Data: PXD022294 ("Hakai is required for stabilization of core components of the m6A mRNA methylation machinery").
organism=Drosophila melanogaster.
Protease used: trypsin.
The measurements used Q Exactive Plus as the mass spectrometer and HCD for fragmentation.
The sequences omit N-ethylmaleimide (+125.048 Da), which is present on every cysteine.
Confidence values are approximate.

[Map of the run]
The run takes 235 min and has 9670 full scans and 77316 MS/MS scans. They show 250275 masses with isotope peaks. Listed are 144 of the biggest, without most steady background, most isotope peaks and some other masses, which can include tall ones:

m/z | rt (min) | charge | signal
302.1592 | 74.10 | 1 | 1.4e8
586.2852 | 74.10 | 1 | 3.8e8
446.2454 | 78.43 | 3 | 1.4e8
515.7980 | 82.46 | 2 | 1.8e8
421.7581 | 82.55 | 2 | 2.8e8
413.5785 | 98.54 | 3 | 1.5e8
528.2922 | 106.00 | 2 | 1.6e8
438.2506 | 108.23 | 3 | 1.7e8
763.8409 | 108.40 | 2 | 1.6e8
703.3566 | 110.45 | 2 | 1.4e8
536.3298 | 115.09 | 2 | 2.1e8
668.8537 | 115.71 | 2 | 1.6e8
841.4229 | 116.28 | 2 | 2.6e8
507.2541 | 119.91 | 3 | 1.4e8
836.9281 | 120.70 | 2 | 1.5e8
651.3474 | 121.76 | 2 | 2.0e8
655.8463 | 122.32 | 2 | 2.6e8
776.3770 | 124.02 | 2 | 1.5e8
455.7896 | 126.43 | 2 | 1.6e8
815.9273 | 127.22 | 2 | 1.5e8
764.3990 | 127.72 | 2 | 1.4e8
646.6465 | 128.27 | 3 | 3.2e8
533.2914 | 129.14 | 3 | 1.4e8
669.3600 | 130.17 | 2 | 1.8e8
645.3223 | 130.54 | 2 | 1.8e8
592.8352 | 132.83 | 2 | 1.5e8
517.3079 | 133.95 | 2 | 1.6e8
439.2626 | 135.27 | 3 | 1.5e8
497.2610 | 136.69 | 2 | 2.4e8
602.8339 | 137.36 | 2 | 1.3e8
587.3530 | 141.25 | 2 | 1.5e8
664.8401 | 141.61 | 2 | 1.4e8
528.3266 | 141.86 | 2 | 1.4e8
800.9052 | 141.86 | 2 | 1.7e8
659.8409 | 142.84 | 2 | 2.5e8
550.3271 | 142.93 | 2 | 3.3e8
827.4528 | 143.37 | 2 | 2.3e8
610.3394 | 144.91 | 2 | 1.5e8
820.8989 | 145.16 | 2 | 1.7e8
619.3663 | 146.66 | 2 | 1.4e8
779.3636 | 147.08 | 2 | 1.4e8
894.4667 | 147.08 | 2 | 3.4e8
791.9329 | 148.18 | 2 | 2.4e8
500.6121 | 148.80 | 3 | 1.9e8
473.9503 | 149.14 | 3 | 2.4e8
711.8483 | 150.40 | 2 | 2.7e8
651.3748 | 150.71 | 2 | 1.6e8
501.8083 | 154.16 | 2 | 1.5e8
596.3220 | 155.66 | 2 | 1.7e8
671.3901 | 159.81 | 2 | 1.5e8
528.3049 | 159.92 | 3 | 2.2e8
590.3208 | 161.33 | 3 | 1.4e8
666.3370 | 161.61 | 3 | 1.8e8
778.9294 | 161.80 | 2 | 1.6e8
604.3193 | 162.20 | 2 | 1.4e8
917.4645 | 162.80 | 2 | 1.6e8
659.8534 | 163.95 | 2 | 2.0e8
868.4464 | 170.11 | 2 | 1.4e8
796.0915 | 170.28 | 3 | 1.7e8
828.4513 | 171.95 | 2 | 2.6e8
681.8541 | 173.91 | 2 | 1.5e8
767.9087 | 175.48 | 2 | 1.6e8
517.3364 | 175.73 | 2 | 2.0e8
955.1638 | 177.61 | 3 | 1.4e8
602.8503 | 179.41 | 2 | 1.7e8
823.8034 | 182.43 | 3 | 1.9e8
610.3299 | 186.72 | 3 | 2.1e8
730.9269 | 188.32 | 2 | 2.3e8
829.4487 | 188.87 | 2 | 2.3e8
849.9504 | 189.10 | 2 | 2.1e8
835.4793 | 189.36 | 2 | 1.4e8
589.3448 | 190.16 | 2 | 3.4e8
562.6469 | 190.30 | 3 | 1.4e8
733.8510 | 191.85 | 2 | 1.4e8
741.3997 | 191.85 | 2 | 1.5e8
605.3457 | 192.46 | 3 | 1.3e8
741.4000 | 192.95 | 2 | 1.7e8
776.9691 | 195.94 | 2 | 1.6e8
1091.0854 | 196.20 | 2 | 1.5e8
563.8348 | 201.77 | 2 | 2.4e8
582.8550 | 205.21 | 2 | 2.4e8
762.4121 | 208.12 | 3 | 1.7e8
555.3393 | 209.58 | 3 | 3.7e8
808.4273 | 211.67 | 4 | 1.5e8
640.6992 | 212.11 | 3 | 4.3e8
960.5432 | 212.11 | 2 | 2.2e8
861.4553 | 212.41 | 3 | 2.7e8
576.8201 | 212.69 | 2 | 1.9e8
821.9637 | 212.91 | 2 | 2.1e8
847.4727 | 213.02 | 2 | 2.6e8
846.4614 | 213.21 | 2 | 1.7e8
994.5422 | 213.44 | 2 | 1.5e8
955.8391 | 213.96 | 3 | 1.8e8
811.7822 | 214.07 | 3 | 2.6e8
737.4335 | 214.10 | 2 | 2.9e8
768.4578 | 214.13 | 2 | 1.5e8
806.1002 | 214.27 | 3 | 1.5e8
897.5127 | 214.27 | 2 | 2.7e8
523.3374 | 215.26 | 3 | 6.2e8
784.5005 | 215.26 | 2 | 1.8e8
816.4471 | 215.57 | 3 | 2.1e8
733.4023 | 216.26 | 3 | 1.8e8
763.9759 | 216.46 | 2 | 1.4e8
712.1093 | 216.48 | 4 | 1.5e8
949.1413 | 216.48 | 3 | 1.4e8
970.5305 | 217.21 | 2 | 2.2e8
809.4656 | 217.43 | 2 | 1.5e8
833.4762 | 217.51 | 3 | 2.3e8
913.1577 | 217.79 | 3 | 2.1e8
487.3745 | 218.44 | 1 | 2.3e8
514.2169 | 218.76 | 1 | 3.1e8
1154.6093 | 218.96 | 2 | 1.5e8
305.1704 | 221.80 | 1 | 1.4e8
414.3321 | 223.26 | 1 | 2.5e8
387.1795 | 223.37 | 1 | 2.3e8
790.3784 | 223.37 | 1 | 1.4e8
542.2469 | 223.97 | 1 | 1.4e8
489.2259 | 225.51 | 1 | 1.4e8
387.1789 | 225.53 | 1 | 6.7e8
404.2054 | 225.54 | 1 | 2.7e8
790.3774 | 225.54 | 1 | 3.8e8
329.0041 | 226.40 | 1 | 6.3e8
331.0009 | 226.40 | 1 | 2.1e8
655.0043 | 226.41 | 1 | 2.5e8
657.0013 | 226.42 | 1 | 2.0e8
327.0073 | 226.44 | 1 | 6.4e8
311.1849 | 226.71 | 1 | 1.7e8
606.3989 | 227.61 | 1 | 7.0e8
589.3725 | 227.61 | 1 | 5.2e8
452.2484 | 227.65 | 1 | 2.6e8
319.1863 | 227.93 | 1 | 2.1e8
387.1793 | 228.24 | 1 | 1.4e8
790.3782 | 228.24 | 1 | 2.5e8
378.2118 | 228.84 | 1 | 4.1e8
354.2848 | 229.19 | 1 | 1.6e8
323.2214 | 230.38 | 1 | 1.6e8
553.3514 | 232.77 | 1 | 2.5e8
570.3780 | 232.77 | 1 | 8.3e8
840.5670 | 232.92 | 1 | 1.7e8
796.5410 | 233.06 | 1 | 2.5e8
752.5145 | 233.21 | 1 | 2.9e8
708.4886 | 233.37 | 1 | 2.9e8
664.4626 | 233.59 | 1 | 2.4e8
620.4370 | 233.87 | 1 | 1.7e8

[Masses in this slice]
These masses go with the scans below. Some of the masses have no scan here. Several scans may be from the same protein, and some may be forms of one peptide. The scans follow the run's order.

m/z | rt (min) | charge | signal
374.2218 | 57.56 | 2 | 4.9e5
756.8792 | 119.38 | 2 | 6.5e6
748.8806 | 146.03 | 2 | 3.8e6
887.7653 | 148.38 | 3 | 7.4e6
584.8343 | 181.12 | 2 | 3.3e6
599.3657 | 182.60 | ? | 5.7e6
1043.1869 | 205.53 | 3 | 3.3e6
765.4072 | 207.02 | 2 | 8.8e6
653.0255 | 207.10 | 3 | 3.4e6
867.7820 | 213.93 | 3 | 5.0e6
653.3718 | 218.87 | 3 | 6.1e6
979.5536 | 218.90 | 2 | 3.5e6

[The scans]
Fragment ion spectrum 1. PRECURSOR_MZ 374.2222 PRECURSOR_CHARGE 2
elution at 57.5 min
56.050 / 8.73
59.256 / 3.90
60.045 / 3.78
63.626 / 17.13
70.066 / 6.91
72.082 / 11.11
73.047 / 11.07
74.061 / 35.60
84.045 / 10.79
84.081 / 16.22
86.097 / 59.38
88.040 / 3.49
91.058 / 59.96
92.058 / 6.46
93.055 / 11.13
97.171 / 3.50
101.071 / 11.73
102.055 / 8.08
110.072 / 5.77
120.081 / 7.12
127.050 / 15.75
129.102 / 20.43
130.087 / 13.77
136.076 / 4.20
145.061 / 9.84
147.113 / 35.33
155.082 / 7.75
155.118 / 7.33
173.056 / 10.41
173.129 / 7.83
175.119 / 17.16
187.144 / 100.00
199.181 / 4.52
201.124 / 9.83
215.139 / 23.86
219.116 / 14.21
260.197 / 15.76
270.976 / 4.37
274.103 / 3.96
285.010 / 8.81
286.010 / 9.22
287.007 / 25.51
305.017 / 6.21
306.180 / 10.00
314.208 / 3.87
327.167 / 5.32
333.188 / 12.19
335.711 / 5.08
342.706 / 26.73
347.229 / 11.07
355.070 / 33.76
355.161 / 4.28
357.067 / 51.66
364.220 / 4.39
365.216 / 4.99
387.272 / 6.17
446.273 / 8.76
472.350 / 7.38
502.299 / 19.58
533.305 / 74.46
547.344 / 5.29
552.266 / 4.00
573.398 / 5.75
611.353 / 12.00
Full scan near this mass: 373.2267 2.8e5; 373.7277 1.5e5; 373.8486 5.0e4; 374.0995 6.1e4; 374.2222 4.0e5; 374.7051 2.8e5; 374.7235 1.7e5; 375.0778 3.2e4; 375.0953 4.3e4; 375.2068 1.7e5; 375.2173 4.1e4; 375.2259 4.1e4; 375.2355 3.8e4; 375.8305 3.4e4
Peptide call: TLSLASR
Chance of being right: 0.95
Other possibilities: none in contention
Explained peaks: [(60.045, "immonium S"), (74.061, "a1"), (86.097, "immonium L/I"), (175.119, "y1"), (187.144, "a2"), (215.139, "b2"), (314.208, "int(LSL)"), (333.188, "y3"), (365.216, "p-H2O++"), (446.273, "y4"), (533.305, "y5")]

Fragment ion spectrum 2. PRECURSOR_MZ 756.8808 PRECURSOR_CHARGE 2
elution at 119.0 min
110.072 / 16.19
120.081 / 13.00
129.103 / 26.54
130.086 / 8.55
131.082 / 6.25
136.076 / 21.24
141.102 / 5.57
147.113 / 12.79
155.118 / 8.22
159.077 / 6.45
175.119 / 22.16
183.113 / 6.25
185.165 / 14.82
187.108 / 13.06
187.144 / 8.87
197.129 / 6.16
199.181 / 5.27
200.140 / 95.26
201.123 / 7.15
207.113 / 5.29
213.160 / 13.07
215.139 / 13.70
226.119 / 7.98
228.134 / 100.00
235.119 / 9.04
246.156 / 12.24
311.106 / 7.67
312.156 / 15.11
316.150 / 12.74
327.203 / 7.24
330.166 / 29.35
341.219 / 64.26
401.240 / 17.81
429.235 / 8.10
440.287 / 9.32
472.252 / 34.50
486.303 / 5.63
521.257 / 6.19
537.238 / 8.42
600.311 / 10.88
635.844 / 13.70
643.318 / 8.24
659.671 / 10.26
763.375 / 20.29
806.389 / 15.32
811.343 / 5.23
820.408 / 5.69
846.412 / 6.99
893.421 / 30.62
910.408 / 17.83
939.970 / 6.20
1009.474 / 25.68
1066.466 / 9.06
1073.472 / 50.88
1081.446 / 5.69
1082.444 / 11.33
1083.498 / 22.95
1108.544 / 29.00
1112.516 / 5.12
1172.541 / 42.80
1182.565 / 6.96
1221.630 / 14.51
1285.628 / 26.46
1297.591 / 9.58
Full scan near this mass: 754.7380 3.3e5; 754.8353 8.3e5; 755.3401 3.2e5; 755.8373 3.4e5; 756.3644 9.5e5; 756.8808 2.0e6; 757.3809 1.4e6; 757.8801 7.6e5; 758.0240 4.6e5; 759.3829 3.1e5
Peptide call: NIIVYM[+15.9949]YQPEAR
Chance of being right: 0.99
Other possibilities: none in contention
Explained peaks: [(136.076, "immonium Y"), (175.119, "y1"), (185.165, "int(IV-CO)"), (200.140, "a2"), (213.160, "int(IV)"), (226.119, "int(QP)"), (228.134, "b2"), (246.156, "y2"), (311.106, "int(YM[+15.9949])"), (341.219, "b3"), (440.287, "b4"), (472.252, "y4"), (537.238, "y8++"), (600.311, "y5"), (643.318, "y10++"), (763.375, "y6"), (846.412, "y7-CH4SO"), (910.408, "y7"), (1009.474, "y8-CH4SO"), (1073.472, "y8"), (1108.544, "y9-CH4SO"), (1172.541, "y9"), (1221.630, "y10-CH4SO"), (1285.628, "y10")]

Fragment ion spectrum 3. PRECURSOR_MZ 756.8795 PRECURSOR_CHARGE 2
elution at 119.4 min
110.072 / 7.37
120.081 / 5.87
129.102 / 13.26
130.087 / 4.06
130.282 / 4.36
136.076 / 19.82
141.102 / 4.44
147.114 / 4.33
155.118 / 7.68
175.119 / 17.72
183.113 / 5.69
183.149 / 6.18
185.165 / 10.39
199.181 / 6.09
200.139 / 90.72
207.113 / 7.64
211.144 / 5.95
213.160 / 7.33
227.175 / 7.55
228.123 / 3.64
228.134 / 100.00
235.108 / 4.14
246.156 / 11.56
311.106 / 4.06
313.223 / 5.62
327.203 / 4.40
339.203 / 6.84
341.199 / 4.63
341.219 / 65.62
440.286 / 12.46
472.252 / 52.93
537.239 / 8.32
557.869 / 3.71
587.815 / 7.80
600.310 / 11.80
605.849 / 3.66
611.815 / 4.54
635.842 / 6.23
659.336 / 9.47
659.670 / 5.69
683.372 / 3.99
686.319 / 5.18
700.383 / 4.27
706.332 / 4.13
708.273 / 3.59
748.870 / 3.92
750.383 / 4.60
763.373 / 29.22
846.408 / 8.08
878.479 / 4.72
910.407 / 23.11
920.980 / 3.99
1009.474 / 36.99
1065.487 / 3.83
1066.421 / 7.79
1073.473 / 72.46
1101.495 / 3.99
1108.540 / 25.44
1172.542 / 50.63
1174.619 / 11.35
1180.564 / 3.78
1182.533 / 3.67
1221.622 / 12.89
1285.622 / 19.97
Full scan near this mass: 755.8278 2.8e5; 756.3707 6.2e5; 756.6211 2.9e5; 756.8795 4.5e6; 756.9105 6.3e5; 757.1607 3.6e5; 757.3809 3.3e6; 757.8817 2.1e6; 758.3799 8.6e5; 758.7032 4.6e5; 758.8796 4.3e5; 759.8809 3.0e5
Same precursor as scan 2 and at about the same time. Recurring here: scan 2's y4, y5, y6, y7, y8, y8++, y9 and y10.
Peptide call: NIIVYM[+15.9949]YQPEAR
Chance of being right: 0.99
Other possibilities: none in contention
Explained peaks: [(136.076, "immonium Y"), (175.119, "y1"), (185.165, "int(IV-CO)"), (199.181, "int(II-CO)"), (200.139, "a2"), (213.160, "int(IV)"), (227.175, "int(II)"), (228.134, "b2"), (246.156, "y2"), (311.106, "int(YM[+15.9949])"), (313.223, "a3"), (341.219, "b3"), (440.286, "b4"), (472.252, "y4"), (537.239, "y8++"), (600.310, "y5"), (750.383, "b6"), (763.373, "y6"), (846.408, "y7-CH4SO"), (910.407, "y7"), (1009.474, "y8-CH4SO"), (1073.473, "y8"), (1108.540, "y9-CH4SO"), (1172.542, "y9"), (1221.622, "y10-CH4SO"), (1285.622, "y10")]

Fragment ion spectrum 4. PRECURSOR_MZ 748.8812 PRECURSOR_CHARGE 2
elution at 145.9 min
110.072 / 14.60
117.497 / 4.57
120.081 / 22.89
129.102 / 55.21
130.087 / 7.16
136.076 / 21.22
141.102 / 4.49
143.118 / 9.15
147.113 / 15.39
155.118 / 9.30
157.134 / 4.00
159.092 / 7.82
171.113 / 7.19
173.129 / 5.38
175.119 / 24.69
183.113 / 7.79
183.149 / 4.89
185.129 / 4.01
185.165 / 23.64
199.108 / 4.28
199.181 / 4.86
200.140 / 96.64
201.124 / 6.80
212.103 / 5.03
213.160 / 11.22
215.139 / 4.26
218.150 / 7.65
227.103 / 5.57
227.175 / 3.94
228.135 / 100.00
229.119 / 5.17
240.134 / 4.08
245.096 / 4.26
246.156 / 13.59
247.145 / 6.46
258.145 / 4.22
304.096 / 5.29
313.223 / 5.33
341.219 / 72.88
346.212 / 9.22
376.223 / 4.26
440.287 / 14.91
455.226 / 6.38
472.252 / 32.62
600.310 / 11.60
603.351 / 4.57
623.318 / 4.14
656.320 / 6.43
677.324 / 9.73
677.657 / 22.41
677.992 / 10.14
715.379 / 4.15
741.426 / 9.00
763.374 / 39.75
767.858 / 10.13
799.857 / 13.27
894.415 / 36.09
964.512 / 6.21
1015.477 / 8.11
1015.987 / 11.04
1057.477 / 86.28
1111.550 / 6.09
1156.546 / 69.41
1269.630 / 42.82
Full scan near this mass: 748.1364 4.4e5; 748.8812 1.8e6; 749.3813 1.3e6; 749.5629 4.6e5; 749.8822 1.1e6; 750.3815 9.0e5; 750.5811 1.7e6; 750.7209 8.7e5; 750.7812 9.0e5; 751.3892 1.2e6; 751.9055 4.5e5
Against scan 3, the neutral mass is about 16.00 Da lighter. The peaks in common include that scan's b2, b3, b4, y1, y2, y4, y5 and y6. Moved by the same mass: that scan's y7 to 894.415, y8 to 1057.477, y9 to 1156.546, y10 to 1269.630.
Peptide call: NIIVYMYQPEAR
Chance of being right: 0.99
Other possibilities: none in contention
Explained peaks: [(136.076, "immonium Y"), (175.119, "y1"), (185.165, "int(IV-CO)"), (199.108, "int(PE-CO)"), (199.181, "int(II-CO)"), (200.140, "a2"), (213.160, "int(IV)"), (227.103, "int(PE)"), (227.175, "int(II)"), (228.135, "b2"), (246.156, "y2"), (313.223, "a3"), (341.219, "b3"), (376.223, "int(IVY)"), (440.287, "b4"), (455.226, "y4-NH3"), (472.252, "y4"), (600.310, "y5"), (603.351, "b5"), (763.374, "y6"), (894.415, "y7"), (1057.477, "y8"), (1156.546, "y9"), (1269.630, "y10")]

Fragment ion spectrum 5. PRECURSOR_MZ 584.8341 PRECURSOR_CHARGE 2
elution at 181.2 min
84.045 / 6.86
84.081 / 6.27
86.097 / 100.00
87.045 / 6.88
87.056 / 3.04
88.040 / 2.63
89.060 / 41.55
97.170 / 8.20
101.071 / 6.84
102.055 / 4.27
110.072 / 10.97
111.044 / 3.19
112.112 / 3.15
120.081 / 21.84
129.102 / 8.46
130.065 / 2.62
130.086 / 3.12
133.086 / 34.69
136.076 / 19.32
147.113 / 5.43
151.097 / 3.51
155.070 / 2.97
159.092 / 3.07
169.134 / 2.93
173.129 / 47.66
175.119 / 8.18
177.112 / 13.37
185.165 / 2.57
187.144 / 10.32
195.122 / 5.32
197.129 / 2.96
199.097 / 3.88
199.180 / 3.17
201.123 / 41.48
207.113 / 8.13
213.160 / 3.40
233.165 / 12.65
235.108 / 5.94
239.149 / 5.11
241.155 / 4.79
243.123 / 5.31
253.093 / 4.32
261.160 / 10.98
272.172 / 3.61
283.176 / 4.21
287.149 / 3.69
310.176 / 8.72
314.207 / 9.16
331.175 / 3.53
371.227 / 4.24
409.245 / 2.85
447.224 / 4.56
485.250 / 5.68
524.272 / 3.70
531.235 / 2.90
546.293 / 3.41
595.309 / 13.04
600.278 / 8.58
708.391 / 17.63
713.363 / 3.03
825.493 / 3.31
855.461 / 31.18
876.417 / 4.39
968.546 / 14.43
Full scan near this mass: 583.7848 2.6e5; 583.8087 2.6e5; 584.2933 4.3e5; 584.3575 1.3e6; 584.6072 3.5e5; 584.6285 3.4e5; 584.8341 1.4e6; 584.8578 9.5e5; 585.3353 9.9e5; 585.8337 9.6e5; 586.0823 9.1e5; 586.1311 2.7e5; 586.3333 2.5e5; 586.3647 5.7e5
Peptide call: SLIFIADVYK
Chance of being right: 0.99
Other possibilities: none in contention
Explained peaks: [(84.081, "immonium K-NH3"), (86.097, "immonium L/I"), (88.040, "immonium D"), (120.081, "immonium F"), (129.102, "y1-H2O"), (130.086, "y1-NH3"), (136.076, "immonium Y"), (147.113, "y1"), (173.129, "a2"), (201.123, "b2"), (233.165, "int(IF-CO)"), (261.160, "int(IF)"), (310.176, "y2"), (314.207, "b3"), (409.245, "y3"), (447.224, "int(FIAD)"), (524.272, "y4"), (595.309, "y5"), (708.391, "y6"), (855.461, "y7"), (968.546, "y8")]

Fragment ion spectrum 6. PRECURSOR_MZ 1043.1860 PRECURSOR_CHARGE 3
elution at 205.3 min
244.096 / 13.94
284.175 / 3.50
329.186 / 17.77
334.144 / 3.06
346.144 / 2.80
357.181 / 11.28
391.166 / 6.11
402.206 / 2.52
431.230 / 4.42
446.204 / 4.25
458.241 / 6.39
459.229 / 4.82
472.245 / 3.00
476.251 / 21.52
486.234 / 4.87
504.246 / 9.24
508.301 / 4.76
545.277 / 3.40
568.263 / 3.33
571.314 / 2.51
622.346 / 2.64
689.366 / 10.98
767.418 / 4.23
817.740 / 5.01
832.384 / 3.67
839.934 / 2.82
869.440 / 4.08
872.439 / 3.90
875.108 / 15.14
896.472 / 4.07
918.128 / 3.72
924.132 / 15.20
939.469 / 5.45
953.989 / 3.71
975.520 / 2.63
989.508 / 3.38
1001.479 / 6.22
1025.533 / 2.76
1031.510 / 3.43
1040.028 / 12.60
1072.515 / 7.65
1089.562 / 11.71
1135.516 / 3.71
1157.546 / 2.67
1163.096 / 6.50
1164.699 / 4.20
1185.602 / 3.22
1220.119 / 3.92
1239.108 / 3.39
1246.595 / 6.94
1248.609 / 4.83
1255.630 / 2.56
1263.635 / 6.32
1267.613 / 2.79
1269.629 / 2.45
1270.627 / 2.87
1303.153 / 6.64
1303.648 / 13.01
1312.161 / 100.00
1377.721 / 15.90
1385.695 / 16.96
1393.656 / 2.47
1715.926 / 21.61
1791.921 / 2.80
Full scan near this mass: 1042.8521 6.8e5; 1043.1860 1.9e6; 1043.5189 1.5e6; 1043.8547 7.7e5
Peptide call: unknown

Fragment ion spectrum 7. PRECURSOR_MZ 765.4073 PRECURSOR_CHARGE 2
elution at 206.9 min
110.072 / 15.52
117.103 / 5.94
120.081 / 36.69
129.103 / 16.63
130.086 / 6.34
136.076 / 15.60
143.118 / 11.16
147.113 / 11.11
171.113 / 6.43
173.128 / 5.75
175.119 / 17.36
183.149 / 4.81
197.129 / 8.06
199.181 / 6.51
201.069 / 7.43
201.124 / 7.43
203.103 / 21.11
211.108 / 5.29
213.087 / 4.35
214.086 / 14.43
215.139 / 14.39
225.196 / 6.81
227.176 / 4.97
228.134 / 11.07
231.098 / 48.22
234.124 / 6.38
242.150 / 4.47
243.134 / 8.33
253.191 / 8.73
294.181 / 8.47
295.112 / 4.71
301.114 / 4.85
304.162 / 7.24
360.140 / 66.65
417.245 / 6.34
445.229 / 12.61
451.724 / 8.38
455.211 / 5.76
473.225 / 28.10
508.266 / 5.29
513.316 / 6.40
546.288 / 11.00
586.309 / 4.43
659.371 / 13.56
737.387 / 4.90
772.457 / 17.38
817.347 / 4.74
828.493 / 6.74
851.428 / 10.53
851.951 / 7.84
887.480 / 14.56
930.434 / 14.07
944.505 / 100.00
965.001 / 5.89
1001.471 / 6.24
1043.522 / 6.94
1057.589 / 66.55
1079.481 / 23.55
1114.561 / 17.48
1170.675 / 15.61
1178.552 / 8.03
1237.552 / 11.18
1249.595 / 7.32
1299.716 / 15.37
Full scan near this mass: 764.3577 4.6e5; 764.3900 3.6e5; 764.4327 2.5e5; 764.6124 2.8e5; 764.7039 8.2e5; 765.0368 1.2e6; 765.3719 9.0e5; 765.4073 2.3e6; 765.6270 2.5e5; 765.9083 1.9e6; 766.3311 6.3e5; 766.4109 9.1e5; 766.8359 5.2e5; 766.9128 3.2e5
Peptide call: TEEILGDLLEIER
Chance of being right: 0.99
Other possibilities: none in contention
Explained peaks: [(143.118, "int(LG-CO)"), (171.113, "int(LG)"), (175.119, "y1"), (199.181, "int(IL-CO)"), (203.103, "a2"), (213.087, "b2-H2O"), (215.139, "int(EI-CO)"), (227.176, "int(IL)"), (231.098, "b2"), (243.134, "int(EI)"), (304.162, "y2"), (360.140, "b3"), (417.245, "y3"), (445.229, "a4"), (455.211, "b4-H2O"), (473.225, "b4"), (546.288, "y4"), (586.309, "b5"), (659.371, "y5"), (772.457, "y6"), (887.480, "y7"), (944.505, "y8"), (1057.589, "y9"), (1170.675, "y10"), (1299.716, "y11")]

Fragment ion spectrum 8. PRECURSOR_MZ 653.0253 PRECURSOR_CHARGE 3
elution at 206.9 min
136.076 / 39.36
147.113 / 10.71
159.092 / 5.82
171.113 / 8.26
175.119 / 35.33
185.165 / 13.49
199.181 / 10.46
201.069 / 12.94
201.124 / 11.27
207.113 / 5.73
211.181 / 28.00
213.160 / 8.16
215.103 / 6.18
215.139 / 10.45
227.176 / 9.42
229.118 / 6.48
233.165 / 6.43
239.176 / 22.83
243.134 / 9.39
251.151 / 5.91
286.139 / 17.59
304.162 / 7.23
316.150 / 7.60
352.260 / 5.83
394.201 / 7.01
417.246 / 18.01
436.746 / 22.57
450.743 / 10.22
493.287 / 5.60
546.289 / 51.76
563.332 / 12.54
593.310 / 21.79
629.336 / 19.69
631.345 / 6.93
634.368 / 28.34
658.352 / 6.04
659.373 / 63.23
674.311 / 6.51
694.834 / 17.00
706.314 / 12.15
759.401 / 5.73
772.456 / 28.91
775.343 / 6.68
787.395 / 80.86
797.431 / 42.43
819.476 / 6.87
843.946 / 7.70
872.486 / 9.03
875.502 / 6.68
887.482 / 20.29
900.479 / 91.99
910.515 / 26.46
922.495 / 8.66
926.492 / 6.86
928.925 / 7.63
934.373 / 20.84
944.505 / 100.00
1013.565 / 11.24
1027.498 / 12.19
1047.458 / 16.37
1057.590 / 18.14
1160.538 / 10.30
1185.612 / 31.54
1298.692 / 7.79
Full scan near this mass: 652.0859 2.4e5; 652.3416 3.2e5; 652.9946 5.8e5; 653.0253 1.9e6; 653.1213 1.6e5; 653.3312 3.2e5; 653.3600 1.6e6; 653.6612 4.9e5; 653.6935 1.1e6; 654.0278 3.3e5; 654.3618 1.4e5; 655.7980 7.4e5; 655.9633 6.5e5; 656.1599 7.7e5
Against scan 7, this peptide measures about 427.25 Da heavier. Recurring here: that scan's y2, y3, y4, y5, y6, y7, y8 and y9. Moved by the same mass: scan 7's b2 to 658.352 (b6 here), b3 to 787.395 (b7 here), b4 to 900.479 (b8 here), b5 to 1013.565 (b9 here).
Peptide call: IGTRTEEILGDLLEIER
Chance of being right: 0.99
Other possibilities: none in contention
Explained peaks: [(171.113, "b2"), (175.119, "y1"), (199.181, "int(IL-CO)"), (201.124, "int(DL-CO)"), (215.139, "int(EI-CO)"), (227.176, "int(IL)"), (229.118, "int(DL)"), (243.134, "int(EI)"), (286.139, "int(LGD)"), (304.162, "y2"), (394.201, "b7++"), (417.246, "y3"), (450.743, "b8++"), (546.289, "y4"), (593.310, "b11++"), (658.352, "b6"), (659.373, "y5"), (759.401, "a7"), (772.456, "y6"), (787.395, "b7"), (872.486, "a8"), (887.482, "y7"), (900.479, "b8"), (922.495, "y16++"), (926.492, "y8-H2O"), (944.505, "y8"), (1013.565, "b9"), (1057.590, "y9"), (1185.612, "b11"), (1298.692, "b12")]

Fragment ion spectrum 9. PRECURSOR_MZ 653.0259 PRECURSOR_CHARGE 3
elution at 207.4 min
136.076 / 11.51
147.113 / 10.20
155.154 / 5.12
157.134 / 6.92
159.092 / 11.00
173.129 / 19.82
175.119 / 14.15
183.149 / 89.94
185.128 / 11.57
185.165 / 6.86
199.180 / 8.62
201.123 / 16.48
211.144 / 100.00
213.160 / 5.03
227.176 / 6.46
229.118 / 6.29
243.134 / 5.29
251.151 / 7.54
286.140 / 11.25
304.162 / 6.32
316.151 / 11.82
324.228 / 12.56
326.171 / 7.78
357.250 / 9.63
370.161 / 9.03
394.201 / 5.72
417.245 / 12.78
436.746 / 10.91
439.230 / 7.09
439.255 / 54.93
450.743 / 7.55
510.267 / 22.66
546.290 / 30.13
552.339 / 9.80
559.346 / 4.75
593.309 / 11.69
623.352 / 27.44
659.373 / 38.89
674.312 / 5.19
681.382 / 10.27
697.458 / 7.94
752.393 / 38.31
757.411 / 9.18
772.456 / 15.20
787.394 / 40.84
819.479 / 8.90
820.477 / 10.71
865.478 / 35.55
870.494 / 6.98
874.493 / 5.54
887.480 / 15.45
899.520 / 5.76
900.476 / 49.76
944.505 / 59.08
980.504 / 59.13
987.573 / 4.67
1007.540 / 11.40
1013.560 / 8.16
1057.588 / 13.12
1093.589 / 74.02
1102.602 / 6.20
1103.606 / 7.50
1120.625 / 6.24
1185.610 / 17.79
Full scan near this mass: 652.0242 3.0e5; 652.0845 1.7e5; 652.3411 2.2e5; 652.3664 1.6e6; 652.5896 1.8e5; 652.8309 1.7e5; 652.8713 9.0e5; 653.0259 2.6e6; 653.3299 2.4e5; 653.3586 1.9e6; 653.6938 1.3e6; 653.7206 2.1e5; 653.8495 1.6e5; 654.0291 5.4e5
The same precursor as scan 8 and at about the same time. Recurring here: scan 8's y2, y3, y4, y5, y6, y7, y8 and y9.
Peptide call: IGTRTEEILGDLLEIER
Chance of being right: 0.99
Other possibilities: none in contention
Explained peaks: [(175.119, "y1"), (286.140, "int(LGD)"), (304.162, "y2"), (394.201, "b7++"), (417.245, "y3"), (450.743, "b8++"), (546.290, "y4"), (593.309, "b11++"), (659.373, "y5"), (772.456, "y6"), (787.394, "b7"), (887.480, "y7"), (900.476, "b8"), (944.505, "y8"), (1013.560, "b9"), (1057.588, "y9"), (1185.610, "b11")]
Further peaks fit a co-eluting peptide: SLDLDSIIAEVK/2 at m/z 651.86, with y1 147.113, b2 201.123, b3 316.151, y5 559.346, y8 874.493, y9 987.573, y10 1102.602

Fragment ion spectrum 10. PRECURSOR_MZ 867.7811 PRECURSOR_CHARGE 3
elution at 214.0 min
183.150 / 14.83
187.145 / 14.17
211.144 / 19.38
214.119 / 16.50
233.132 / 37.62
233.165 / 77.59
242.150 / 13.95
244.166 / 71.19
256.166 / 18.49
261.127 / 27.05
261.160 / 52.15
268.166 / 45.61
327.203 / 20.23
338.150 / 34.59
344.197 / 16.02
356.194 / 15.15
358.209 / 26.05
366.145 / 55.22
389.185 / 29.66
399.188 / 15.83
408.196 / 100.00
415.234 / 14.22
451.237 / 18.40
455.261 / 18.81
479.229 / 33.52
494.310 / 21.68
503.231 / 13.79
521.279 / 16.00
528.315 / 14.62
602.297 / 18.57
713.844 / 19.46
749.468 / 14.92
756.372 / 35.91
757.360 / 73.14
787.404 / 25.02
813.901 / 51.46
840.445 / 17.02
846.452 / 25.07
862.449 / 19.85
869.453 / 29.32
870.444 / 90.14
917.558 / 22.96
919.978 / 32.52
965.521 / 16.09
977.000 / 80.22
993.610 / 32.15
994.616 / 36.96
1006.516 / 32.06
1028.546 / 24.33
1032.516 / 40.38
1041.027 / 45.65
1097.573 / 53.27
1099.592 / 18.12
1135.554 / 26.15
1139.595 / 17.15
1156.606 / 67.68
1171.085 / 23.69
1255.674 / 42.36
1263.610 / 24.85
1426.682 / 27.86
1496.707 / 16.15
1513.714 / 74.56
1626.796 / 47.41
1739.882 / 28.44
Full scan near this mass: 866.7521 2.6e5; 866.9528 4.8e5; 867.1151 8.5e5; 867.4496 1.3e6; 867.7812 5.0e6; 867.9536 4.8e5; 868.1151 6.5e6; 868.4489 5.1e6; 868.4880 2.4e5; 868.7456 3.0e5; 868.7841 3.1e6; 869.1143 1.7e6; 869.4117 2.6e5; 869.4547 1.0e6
Peptide call: FLM[+15.9949]LQNVLLSYQEHLCGLNPK
Chance of being right: 0.99
Other possibilities: none in contention
Explained peaks: [(214.119, "int(NV)"), (233.132, "int(LM[+15.9949]-CO)"), (233.165, "a2"), (242.150, "int(LQ)"), (244.166, "y2"), (261.127, "int(LM[+15.9949])"), (261.160, "b2"), (327.203, "int(NVL)"), (344.197, "b3-CH4SO"), (356.194, "int(LQN)"), (358.209, "y3"), (389.185, "int(M[+15.9949]LQ)"), (408.196, "b3"), (455.261, "int(LQNV)"), (503.231, "int(M[+15.9949]LQN)"), (521.279, "b4"), (528.315, "y5"), (713.844, "y11++"), (756.372, "y6"), (757.360, "y12++"), (813.901, "y13++"), (846.452, "p-CH4SO+++"), (862.449, "b7"), (869.453, "y7"), (870.444, "y14++"), (919.978, "y15++"), (977.000, "y16++"), (1006.516, "y8"), (1032.516, "y17-NH3++"), (1041.027, "y17++"), (1097.573, "y18++"), (1135.554, "y9"), (1171.085, "y19++"), (1263.610, "y10"), (1426.682, "y11"), (1513.714, "y12"), (1626.796, "y13"), (1739.882, "y14")]

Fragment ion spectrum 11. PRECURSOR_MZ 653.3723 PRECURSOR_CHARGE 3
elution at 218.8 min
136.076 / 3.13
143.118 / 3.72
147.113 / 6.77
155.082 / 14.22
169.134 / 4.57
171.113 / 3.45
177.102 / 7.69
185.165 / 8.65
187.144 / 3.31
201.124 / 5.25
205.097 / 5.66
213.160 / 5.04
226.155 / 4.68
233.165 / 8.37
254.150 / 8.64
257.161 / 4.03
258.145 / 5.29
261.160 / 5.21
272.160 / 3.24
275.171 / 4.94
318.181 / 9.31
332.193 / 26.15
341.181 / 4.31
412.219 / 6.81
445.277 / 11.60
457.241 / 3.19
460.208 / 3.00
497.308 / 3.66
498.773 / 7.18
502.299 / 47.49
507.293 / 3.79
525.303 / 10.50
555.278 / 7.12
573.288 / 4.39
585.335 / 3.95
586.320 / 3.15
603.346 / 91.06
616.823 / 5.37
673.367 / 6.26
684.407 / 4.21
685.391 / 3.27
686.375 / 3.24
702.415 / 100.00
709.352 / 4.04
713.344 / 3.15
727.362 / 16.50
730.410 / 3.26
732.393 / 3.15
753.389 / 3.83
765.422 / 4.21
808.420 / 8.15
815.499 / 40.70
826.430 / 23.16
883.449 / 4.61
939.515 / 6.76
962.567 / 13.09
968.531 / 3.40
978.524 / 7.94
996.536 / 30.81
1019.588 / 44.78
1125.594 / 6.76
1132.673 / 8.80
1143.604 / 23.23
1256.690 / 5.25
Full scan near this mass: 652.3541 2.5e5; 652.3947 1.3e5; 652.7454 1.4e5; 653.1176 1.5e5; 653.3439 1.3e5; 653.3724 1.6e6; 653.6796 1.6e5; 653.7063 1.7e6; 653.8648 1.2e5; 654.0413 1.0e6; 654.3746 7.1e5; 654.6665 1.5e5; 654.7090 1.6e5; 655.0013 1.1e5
Peptide call: GPVSAISDVLGFLVTGLGQK
Chance of being right: 0.99
Other possibilities: none in contention
Explained peaks: [(143.118, "int(LG-CO)"), (147.113, "y1"), (155.082, "b2"), (171.113, "int(LG)"), (177.102, "int(GF-CO)"), (185.165, "int(VL-CO)"), (201.124, "int(IS)"), (205.097, "int(GF)"), (213.160, "int(VL)"), (226.155, "a3"), (233.165, "int(FL-CO)"), (254.150, "b3"), (257.161, "y2-H2O"), (258.145, "y2-NH3"), (261.160, "int(FL)"), (272.160, "int(SAI)"), (275.171, "y2"), (318.181, "int(LGF)"), (332.193, "y3"), (341.181, "b4"), (412.219, "b5"), (445.277, "y4"), (497.308, "a6"), (502.299, "y5"), (507.293, "b6-H2O"), (525.303, "b6"), (585.335, "y6-H2O"), (586.320, "y6-NH3"), (603.346, "y6"), (684.407, "y7-H2O"), (685.391, "y7-NH3"), (702.415, "y7"), (709.352, "b8-H2O"), (727.362, "b8"), (808.420, "b9-H2O"), (815.499, "y8"), (826.430, "b9"), (939.515, "b10"), (962.567, "y9"), (978.524, "b11-H2O"), (996.536, "b11"), (1019.588, "y10"), (1125.594, "b12-H2O"), (1132.673, "y11"), (1143.604, "b12"), (1256.690, "b13")]

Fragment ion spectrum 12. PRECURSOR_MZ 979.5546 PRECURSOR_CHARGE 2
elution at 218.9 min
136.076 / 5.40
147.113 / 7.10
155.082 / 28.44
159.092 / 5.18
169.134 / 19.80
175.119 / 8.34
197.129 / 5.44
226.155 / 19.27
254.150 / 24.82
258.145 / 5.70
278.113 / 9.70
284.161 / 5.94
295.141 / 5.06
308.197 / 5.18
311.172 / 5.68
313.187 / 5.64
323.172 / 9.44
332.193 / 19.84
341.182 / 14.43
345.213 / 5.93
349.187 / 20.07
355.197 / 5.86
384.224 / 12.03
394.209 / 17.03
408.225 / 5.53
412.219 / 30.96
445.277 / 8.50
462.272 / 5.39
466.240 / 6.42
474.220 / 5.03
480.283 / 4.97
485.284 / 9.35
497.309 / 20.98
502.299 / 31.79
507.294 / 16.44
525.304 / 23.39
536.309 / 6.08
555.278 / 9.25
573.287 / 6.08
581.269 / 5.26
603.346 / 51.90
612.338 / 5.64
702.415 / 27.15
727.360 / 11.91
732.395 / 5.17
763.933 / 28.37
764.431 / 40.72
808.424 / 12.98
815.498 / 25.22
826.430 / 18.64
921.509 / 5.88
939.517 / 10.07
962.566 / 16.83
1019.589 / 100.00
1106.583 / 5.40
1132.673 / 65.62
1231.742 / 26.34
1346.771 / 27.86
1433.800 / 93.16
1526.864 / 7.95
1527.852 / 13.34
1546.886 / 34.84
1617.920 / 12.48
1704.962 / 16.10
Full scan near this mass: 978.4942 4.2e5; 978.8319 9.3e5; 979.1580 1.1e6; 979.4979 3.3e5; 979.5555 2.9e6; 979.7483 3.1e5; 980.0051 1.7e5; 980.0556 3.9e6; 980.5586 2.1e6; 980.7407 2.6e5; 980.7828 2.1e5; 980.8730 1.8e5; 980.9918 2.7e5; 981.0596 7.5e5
The same neutral mass as scan 11, in a different charge state and at about the same time. The peaks in common include scan 11's y4, y5, y6, y7, y8, y9, y10 and y11.
Peptide call: GPVSAISDVLGFLVTGLGQK
Chance of being right: 0.99
Other possibilities: none in contention
Explained peaks: [(147.113, "y1"), (155.082, "b2"), (169.134, "int(PV-CO)"), (197.129, "int(PV)"), (226.155, "a3"), (254.150, "b3"), (258.145, "y2-NH3"), (284.161, "int(PVS)"), (313.187, "a4"), (323.172, "b4-H2O"), (332.193, "y3"), (341.182, "b4"), (355.197, "int(PVSA)"), (384.224, "a5"), (394.209, "b5-H2O"), (412.219, "b5"), (445.277, "y4"), (497.309, "a6"), (502.299, "y5"), (507.294, "b6-H2O"), (525.304, "b6"), (603.346, "y6"), (612.338, "b7"), (702.415, "y7"), (727.360, "b8"), (808.424, "b9-H2O"), (815.498, "y8"), (826.430, "b9"), (921.509, "b10-H2O"), (939.517, "b10"), (962.566, "y9"), (1019.589, "y10"), (1132.673, "y11"), (1231.742, "y12"), (1346.771, "y13"), (1433.800, "y14"), (1546.886, "y15"), (1617.920, "y16"), (1704.962, "y17")]

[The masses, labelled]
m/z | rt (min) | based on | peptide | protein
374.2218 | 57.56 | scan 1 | TLSLASR | Cpsf160
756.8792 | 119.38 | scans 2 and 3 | NIIVYM[+15.9949]YQPEAR | Cpsf160
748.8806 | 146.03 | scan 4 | NIIVYMYQPEAR | Cpsf160
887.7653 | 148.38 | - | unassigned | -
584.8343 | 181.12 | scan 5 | SLIFIADVYK | Cpsf160
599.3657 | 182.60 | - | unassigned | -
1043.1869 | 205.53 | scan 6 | unassigned | -
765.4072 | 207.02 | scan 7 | TEEILGDLLEIER | Cpsf160
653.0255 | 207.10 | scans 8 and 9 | IGTRTEEILGDLLEIER | Cpsf160
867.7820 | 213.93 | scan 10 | FLM[+15.9949]LQNVLLSYQEHLCGLNPK | Cpsf160
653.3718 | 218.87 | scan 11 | GPVSAISDVLGFLVTGLGQK | Cpsf160
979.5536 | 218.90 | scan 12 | GPVSAISDVLGFLVTGLGQK | Cpsf160

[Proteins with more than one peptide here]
- Scans 1, 2, 3, 4, 5, 7, 8, 9, 10, 11 and 12: 7 peptides of Cleavage and polyadenylation specificity factor subunit 1 (Cpsf160, Q9V726). These scans cover residues 1183-1202, 1233-1242, 1255-1261, 1290-1301, 1371-1391 and 1434-1450 of its 1455 residues.